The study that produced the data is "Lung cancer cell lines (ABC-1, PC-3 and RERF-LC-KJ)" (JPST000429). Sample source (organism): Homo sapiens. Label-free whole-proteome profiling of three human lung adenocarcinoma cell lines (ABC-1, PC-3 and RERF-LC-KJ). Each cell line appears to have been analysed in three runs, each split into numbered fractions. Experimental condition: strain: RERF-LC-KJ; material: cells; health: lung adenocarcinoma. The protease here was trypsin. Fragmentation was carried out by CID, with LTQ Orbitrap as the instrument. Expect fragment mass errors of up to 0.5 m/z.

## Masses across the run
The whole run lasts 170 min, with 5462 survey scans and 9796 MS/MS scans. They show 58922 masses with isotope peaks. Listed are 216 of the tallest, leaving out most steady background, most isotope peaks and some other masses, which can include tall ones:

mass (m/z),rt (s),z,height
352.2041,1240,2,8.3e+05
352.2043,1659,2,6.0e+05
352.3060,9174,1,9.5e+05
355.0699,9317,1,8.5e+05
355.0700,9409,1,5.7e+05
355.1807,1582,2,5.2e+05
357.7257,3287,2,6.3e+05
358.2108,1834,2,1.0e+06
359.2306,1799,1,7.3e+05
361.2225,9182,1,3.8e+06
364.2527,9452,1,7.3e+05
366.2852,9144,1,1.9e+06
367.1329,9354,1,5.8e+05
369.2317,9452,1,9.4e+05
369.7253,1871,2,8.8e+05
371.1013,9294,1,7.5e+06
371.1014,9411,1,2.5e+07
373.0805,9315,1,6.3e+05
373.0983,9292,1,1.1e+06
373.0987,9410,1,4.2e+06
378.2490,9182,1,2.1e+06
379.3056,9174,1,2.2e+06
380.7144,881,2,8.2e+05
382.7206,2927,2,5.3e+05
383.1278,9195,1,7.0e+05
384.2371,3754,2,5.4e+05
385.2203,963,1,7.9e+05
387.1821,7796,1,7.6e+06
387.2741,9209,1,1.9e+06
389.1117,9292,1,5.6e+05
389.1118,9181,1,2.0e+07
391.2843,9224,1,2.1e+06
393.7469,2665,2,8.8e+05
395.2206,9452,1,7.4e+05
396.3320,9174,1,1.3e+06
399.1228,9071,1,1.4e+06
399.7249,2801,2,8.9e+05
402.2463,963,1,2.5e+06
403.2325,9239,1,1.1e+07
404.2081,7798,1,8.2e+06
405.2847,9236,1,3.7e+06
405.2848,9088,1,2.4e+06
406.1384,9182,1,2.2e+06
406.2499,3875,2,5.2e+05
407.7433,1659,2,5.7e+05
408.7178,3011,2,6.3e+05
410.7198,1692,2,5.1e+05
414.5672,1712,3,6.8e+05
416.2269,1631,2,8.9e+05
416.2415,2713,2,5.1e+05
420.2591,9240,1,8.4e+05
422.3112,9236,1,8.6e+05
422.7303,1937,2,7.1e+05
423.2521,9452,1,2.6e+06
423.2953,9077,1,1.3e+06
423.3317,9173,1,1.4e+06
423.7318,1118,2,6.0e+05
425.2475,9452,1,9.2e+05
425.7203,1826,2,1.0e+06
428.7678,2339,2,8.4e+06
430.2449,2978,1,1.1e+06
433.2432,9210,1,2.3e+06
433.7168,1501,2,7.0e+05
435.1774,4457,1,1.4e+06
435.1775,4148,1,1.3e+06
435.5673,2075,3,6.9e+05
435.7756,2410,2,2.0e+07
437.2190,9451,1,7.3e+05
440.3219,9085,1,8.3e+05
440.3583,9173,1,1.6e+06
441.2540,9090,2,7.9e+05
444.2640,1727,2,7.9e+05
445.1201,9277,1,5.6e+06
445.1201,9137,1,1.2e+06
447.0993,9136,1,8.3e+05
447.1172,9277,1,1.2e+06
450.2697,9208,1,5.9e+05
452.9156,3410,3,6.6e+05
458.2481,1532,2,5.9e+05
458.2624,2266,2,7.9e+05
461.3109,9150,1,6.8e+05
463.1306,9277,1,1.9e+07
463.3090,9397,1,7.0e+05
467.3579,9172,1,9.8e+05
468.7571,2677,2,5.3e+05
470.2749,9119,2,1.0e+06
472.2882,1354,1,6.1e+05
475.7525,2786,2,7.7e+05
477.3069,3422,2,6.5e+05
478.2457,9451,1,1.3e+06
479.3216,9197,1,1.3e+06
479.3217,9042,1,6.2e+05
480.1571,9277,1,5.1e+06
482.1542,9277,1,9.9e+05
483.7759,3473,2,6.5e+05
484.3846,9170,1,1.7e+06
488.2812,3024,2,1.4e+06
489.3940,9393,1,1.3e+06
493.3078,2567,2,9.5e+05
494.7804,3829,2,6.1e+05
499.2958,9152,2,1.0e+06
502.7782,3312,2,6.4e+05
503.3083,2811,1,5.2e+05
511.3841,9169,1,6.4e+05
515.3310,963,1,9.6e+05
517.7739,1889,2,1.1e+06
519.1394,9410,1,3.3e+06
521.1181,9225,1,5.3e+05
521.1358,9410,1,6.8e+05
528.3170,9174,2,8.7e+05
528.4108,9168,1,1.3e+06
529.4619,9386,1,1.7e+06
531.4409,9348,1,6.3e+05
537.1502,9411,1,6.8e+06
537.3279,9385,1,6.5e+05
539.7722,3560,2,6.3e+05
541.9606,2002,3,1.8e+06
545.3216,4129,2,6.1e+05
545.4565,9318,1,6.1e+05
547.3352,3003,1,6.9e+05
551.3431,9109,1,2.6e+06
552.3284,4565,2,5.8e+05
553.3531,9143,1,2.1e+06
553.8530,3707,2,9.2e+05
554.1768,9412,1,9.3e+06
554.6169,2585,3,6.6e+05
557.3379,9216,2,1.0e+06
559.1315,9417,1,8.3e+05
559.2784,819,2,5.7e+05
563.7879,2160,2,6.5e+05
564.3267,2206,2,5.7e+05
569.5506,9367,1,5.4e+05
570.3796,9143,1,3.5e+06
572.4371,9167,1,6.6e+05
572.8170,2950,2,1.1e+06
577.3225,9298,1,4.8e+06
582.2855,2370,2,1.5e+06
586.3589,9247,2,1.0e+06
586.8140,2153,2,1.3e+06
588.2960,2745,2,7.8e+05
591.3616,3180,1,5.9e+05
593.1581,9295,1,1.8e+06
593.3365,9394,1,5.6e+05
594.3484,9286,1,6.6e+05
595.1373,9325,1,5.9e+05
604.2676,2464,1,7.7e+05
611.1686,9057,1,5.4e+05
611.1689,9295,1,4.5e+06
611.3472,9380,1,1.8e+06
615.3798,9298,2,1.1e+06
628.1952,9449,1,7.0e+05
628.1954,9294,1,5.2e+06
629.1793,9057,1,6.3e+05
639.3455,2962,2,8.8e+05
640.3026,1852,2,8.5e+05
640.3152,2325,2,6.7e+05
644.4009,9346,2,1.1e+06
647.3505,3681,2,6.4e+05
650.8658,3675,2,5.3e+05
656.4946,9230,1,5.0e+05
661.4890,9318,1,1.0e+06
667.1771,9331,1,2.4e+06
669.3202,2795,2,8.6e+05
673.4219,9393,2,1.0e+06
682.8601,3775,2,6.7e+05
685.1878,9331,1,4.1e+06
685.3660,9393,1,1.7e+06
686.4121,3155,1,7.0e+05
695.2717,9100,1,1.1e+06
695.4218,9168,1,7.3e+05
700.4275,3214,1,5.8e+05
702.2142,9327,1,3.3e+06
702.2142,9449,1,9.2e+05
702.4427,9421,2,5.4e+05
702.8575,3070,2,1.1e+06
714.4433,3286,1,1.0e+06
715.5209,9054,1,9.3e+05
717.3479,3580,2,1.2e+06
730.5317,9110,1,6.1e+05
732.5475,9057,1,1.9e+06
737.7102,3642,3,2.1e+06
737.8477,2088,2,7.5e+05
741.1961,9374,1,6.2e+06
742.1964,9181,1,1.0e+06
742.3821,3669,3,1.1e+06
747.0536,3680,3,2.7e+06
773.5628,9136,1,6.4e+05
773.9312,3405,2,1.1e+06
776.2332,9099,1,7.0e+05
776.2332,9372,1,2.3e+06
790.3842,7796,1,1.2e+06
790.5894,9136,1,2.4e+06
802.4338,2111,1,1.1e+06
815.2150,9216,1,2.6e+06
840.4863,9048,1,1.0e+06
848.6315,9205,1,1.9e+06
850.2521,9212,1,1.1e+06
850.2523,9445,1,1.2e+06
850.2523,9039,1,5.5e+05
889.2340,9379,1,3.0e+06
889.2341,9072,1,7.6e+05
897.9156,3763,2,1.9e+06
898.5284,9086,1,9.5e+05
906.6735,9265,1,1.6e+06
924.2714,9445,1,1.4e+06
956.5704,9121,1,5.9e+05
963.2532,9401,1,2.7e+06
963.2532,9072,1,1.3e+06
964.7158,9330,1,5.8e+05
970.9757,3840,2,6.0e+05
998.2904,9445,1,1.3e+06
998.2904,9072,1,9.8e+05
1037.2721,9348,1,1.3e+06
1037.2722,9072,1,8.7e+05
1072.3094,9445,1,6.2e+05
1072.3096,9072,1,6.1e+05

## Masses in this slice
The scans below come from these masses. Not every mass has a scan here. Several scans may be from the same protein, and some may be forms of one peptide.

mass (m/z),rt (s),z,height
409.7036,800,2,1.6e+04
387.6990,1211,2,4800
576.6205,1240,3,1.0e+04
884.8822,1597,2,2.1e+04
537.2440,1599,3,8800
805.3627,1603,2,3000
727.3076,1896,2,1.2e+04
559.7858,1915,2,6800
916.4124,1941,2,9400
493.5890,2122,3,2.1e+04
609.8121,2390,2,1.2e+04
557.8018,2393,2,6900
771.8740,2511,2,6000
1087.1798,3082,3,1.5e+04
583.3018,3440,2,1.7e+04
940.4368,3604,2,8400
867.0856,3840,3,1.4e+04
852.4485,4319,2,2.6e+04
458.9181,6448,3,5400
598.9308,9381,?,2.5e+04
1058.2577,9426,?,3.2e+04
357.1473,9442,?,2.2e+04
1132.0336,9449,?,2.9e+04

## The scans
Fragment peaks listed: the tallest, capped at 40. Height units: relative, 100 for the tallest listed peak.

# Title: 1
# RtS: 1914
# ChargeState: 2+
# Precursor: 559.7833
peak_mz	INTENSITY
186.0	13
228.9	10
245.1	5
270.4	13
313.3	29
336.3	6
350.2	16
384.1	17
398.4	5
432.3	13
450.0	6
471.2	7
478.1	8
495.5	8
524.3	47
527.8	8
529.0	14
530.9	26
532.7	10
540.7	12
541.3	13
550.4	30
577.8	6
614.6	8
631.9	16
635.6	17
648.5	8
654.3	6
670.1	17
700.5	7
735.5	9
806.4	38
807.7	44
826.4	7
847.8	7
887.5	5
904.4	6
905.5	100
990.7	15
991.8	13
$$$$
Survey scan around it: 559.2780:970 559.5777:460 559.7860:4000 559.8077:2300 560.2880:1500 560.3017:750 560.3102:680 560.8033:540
Possible sequences:
#1 NVVAC[+71.0371]ESIGR [good]
Assignments:
mz,ion
432.3,y4
735.5,y6
806.4,y7
905.5,y8
313.3,b3
541.3,b5-NH3
186.0,a2
550.4,p-H2O++

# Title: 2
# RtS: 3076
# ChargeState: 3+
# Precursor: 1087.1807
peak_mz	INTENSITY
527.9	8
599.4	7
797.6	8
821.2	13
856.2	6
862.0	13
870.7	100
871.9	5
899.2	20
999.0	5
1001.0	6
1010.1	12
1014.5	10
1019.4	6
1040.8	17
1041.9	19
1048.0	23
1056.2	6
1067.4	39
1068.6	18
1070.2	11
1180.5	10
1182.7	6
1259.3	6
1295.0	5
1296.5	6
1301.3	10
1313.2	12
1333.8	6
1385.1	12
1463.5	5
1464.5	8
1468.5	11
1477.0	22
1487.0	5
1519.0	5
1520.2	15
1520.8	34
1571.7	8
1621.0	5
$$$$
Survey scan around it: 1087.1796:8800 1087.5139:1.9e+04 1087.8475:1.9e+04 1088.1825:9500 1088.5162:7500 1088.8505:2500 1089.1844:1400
Possible sequences:
#1 KYTELPHGAISEDQAVGPADIPC[+71.0371]DSTGQTST [good]
Assignments:
mz,ion
1067.4,y10
1180.5,y11
1463.5,y14
1520.8,y15
1313.2,y26++
599.4,b11++
821.2,b15++
870.7,b16++
899.2,b17++
1040.8,b20++
1333.8,b25++
1477.0,b28++
1068.6,y10 13C

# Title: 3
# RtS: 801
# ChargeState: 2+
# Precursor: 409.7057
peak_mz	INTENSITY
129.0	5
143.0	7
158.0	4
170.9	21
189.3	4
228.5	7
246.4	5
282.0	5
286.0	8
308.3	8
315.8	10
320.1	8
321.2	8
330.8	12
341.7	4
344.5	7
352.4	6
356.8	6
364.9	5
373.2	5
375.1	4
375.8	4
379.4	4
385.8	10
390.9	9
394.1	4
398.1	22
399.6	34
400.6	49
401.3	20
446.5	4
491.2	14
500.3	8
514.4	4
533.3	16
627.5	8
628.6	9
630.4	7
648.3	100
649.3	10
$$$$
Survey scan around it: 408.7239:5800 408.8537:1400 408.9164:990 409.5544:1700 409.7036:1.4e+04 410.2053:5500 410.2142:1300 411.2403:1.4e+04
Possible sequences:
#1 AVDSAEAR [firm]
Assignments:
mz,ion
375.1,y3
533.3,y5
648.3,y6
170.9,b2
286.0,b3
373.2,b4
158.0,y1-NH3
630.4,y6-H2O
315.8,y6-H2O++
143.0,a2
400.6,p-H2O++
649.3,y6 13C

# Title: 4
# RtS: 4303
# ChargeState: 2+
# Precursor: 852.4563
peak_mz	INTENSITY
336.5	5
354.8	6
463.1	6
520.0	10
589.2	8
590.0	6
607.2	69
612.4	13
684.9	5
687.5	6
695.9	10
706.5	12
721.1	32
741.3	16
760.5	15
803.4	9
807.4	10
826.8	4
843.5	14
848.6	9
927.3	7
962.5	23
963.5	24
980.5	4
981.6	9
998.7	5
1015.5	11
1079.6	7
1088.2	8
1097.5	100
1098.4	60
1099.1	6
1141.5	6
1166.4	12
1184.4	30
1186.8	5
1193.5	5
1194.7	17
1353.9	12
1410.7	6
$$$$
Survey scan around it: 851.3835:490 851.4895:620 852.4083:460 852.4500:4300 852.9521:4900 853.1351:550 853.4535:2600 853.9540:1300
Possible sequences:
#1 VLGQLTETGVVSPEQF [good]
Assignments:
mz,ion
520.0,y4
607.2,y5
706.5,y6
963.5,y9
1193.5,y11
612.4,b6
741.3,b7
998.7,b10
1097.5,b11
1184.4,b12
1410.7,b14
589.2,y5-H2O
980.5,b10-H2O
981.6,b10-NH3
1079.6,b11-H2O
1166.4,b12-H2O
843.5,p-H2O++
1098.4,b11 13C

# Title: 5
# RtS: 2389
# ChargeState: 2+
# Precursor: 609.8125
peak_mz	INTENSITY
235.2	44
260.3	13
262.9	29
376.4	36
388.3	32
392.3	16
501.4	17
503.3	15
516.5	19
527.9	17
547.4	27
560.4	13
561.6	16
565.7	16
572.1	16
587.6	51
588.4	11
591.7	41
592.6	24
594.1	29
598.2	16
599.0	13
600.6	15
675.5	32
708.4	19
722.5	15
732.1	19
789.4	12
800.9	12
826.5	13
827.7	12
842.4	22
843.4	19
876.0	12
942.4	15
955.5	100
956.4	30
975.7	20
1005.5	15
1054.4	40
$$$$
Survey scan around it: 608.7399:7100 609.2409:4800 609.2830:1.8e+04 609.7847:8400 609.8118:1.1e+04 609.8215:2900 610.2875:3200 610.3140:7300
Possible sequences:
#1 ENVSNC[+71.0371]IQLK [good]
Assignments:
mz,ion
260.3,y2
388.3,y3
501.4,y4
675.5,y5
789.4,y6
975.7,y8
942.4,b8-NH3

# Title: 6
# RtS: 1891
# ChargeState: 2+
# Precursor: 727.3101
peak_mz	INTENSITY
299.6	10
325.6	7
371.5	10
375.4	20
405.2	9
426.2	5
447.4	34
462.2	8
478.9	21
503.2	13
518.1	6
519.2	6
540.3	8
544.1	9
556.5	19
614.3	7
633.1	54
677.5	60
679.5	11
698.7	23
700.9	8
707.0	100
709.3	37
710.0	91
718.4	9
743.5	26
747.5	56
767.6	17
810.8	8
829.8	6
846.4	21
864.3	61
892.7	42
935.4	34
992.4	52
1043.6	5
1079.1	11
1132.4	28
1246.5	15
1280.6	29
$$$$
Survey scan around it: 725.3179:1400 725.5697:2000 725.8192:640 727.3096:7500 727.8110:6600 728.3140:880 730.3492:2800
Possible sequences:
#1 [+42.0106]-M[+15.9949]DC[+71.0371]EVNNGSSLR [good]
Assignments:
mz,ion
375.4,y3
462.2,y4
519.2,y5
747.5,y7
846.4,y8
478.9,b3
707.0,b5
935.4,b7
992.4,b8
1079.1,b9
1132.4,y10-NH3
1246.5,y11-H2O
633.1,y6 or y11++
718.4,p-H2O++

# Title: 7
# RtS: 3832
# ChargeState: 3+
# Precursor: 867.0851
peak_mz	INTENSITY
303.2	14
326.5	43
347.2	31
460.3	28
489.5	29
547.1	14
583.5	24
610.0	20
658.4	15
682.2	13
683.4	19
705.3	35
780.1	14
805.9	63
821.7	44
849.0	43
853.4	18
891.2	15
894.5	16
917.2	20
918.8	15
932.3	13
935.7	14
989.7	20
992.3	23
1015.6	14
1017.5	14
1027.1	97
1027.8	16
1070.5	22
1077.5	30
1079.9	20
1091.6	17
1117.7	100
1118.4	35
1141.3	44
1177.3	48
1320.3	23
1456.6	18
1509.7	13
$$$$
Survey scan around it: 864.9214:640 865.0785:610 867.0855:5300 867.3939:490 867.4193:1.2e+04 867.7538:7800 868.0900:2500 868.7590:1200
Possible sequences:
#1 TAVGLSEM[Oxidation]AAEAAYQTGADQASITAR [good]
Assignments:
mz,ion
347.2,y3
460.3,y4
547.1,y5
932.3,y9
1079.9,y21++
658.4,b7
1509.7,b15
805.9,b16++
1027.1,b21++
1177.3,b24++
853.4,y17-H2O++
610.0,b13++ or y12++
682.2,b14-H2O++ or y13-H2O++
1070.5,b22++ or y21-H2O++

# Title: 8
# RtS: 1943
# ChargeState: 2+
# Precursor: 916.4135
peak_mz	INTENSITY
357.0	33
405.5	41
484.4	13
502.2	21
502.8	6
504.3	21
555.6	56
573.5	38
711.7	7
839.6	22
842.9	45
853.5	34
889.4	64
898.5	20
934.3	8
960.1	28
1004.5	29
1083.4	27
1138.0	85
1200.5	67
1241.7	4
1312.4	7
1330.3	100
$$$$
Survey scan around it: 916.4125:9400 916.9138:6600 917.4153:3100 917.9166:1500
Possible sequences:
#1 [+42.0106]-SGGGTETPVGC[+71.0371]EAAPGGGSK [good]
Assignments:
mz,ion
502.2,y6
573.5,y7
1004.5,y11
502.8,y11++
1200.5,y13
1330.3,b14
484.4,y6-H2O
1241.7,b13-H2O
1312.4,b14-H2O

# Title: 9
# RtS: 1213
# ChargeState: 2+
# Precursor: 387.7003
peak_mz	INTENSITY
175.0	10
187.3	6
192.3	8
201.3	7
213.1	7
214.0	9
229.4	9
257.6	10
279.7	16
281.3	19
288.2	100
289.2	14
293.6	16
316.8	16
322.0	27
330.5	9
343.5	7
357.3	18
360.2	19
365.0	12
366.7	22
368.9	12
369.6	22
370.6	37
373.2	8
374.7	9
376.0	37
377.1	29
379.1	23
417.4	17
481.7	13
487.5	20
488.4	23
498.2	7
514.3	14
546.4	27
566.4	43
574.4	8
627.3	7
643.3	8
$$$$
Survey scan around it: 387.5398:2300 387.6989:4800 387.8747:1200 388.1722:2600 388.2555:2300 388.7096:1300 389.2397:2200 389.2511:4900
Possible sequences:
#1 [Acetyl]-MNAAGIR [tentative]
Assignments:
mz,ion
175.0,y1
487.5,y5
288.2,b2 or y2

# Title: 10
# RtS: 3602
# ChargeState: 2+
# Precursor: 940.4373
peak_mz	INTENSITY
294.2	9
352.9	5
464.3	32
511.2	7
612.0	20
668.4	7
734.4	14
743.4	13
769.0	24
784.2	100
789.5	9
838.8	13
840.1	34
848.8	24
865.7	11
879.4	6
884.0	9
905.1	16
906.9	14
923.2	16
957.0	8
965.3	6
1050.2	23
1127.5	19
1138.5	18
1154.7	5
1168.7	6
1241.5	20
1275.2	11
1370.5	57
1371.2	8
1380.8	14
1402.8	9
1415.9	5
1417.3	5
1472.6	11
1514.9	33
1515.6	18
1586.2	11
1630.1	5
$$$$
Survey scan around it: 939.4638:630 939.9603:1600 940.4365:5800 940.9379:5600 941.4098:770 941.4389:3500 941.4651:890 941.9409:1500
Possible sequences:
#1 [+42.0106]-AAEPVEDNC[+71.0371]INFVAM[+15.9949]K [good]
Assignments:
mz,ion
294.2,y2
464.3,y4
1241.5,y10
1370.5,y11
784.2,y13++
848.8,y14++
884.0,y15++
1138.5,b10-NH3

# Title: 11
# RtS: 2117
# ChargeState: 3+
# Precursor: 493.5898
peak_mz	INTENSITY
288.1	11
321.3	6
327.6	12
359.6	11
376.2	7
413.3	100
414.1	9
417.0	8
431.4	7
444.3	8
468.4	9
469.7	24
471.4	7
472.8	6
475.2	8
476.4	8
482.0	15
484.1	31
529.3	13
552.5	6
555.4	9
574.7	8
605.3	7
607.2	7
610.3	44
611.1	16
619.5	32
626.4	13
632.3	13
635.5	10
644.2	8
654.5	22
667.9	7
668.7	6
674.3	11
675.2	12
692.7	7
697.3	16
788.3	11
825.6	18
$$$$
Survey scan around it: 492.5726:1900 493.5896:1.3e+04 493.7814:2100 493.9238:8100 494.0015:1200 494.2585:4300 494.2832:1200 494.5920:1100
Possible sequences:
#1 IKPSVEPSAGHDEL [fair]
Assignments:
mz,ion
825.6,y8
413.3,y8++
619.5,y12++
654.5,b6
484.1,b10++
552.5,b11++
626.4,a6
674.3,b13++ or y13-H2O++

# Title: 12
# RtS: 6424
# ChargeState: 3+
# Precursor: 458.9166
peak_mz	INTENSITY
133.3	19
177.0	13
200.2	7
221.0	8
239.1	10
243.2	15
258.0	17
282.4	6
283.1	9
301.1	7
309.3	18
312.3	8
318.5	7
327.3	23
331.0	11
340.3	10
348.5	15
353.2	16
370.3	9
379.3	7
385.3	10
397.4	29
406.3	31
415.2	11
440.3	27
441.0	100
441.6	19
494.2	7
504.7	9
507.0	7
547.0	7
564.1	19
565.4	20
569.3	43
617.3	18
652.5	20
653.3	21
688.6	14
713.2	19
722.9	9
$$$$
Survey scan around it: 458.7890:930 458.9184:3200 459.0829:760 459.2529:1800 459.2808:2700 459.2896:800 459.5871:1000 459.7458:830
Possible sequences:
#1 GPQSAPPSPPAGRR [tentative]
Assignments:
mz,ion
331.0,y2
653.3,y6
327.3,y6++
312.3,y9+++
547.0,y11++
283.1,b3
441.0,b5
309.3,b7-H2O++

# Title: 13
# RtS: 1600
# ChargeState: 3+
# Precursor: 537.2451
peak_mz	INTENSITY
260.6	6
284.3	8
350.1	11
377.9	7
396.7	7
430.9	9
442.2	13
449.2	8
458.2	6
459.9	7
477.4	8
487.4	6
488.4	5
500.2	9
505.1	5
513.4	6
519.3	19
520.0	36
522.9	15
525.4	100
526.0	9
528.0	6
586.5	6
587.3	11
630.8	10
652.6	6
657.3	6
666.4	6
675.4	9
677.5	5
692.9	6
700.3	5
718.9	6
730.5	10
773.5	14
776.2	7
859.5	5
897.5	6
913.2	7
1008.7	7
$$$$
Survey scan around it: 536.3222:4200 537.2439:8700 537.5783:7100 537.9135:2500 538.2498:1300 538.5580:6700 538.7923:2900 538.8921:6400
Possible sequences:
#1 HYVIADTDEM[Oxidation]SANK [good]
Assignments:
mz,ion
513.4,b4
350.1,b6++
458.2,b8++
522.9,b9++
675.4,b12++
396.7,y7-H2O++
449.2,b8-H2O++
587.3,b10-H2O++
630.8,b11-H2O++
666.4,b12-H2O++

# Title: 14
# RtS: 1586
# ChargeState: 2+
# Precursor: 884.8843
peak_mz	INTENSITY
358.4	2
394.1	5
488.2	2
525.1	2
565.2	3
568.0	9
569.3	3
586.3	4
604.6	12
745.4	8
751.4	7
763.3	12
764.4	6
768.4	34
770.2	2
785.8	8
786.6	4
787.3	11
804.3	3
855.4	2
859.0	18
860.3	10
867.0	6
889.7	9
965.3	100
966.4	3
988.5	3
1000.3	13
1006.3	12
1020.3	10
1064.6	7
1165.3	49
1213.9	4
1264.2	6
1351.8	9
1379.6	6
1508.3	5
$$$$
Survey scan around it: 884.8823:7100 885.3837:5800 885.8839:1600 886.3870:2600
Possible sequences:
#1 ENSSSVTVSDPEM[Oxidation]ENK [firm]
Assignments:
mz,ion
763.3,y6
965.3,y8
1064.6,y9
1165.3,y10
1351.8,y12
804.3,b8
1006.3,b10
1379.6,b13
745.4,y6-H2O
860.3,y7-H2O
488.2,b5-NH3
586.3,b6-H2O
787.3,b8-NH3
988.5,b10-H2O
764.4,y6 13C
966.4,y8 13C

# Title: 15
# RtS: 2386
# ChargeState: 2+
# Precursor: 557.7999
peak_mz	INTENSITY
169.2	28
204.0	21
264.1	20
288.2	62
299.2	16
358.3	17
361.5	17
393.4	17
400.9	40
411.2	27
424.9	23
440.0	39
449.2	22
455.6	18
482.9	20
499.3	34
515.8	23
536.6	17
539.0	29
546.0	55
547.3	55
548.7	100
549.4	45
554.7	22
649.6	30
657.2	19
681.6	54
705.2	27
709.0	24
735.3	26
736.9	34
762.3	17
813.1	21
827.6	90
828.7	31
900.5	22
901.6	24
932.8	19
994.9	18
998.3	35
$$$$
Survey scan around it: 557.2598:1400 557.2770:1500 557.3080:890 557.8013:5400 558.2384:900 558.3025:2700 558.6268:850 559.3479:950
Possible sequences:
#1 C[+71.0371]ILAGDPAVGK [fair]
Assignments:
mz,ion
204.0,y2
827.6,y9
288.2,b2
548.7,p-H2O++
828.7,y9 13C

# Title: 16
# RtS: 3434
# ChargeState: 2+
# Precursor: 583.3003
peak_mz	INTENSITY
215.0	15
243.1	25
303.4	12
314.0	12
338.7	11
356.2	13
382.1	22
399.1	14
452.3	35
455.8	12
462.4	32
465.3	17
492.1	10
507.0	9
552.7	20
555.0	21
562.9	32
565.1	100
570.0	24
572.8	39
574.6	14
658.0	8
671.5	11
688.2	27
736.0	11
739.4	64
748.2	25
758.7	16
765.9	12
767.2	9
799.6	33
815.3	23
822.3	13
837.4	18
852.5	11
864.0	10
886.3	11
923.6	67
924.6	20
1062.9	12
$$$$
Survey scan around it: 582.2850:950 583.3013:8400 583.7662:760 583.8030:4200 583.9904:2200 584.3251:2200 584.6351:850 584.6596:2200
Possible sequences:
#1 LEALC[+71.0371]FDGVK [good]
Assignments:
mz,ion
303.4,y3
565.1,y5
739.4,y6
852.5,y7
923.6,y8
462.4,y8++
243.1,b2
314.0,b3
748.2,b6
215.0,a2
399.1,a4
574.6,p-H2O++
924.6,y8 13C

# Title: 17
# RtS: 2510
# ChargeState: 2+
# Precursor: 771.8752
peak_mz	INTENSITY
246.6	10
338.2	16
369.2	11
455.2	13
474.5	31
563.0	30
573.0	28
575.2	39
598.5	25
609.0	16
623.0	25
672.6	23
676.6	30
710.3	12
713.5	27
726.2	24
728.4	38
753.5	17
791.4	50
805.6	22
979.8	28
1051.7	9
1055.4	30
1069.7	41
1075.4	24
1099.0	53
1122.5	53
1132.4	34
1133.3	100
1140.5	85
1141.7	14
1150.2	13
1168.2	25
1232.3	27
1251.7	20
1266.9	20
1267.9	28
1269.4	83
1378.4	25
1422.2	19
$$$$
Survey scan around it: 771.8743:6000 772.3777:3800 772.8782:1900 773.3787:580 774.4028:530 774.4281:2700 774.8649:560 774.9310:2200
Possible sequences:
#1 VC[+71.0371]EATYDTTLVEK [good]
Assignments:
mz,ion
805.6,y7
1069.7,y9
1140.5,y10
1269.4,y11
575.2,b5
1055.4,b9
1251.7,y11-H2O
713.5,y12-H2O++
1378.4,b12-H2O
710.3,a6
1141.7,y10 13C

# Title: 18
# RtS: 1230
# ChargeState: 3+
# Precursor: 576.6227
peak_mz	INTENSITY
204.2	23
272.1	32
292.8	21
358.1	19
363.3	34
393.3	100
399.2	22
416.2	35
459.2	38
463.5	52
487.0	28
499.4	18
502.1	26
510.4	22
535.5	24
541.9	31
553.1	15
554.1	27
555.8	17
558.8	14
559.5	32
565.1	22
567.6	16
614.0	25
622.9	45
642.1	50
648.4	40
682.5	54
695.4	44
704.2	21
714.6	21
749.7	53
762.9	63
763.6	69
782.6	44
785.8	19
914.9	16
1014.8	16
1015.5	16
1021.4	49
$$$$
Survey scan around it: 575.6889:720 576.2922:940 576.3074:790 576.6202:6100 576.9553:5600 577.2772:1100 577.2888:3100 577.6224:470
Possible sequences: none found

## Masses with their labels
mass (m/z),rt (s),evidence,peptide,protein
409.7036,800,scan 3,AVDSAEAR,IFT27
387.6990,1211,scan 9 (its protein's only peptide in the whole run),[Acetyl]-MNAAGIR (uncertain),"STIM2, if the peptide is right (rests on one peptide)"
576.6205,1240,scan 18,unknown,-
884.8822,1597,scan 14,ENSSSVTVSDPEM[Oxidation]ENK,UMAD1
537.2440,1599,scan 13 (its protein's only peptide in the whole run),HYVIADTDEM[Oxidation]SANK,ALG14 (rests on one peptide)
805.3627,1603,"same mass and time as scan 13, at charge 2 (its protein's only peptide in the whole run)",HYVIADTDEM[Oxidation]SANK,ALG14 (rests on one peptide)
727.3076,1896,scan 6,[+42.0106]-M[+15.9949]DC[+71.0371]EVNNGSSLR,BID
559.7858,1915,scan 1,NVVAC[+71.0371]ESIGR,MRPL18
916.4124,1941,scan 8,[+42.0106]-SGGGTETPVGC[+71.0371]EAAPGGGSK,BLOC1S5
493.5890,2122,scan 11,IKPSVEPSAGHDEL (uncertain),"SDF2L1, if the peptide is right"
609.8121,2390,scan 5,ENVSNC[+71.0371]IQLK,MCTS1
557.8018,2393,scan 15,C[+71.0371]ILAGDPAVGK (uncertain),"IFT27, if the peptide is right"
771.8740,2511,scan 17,VC[+71.0371]EATYDTTLVEK,PTP4A1
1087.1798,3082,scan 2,KYTELPHGAISEDQAVGPADIPC[+71.0371]DSTGQTST,DCTPP1
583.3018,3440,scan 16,LEALC[+71.0371]FDGVK,EIF1AY
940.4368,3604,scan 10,[+42.0106]-AAEPVEDNC[+71.0371]INFVAM[+15.9949]K,IL18
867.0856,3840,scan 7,TAVGLSEM[Oxidation]AAEAAYQTGADQASITAR,DIABLO
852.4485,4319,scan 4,VLGQLTETGVVSPEQF,GNPNAT1
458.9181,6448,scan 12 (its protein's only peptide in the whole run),GPQSAPPSPPAGRR (only a guess),"IGF2-AS, if the peptide is right (rests on one peptide)"
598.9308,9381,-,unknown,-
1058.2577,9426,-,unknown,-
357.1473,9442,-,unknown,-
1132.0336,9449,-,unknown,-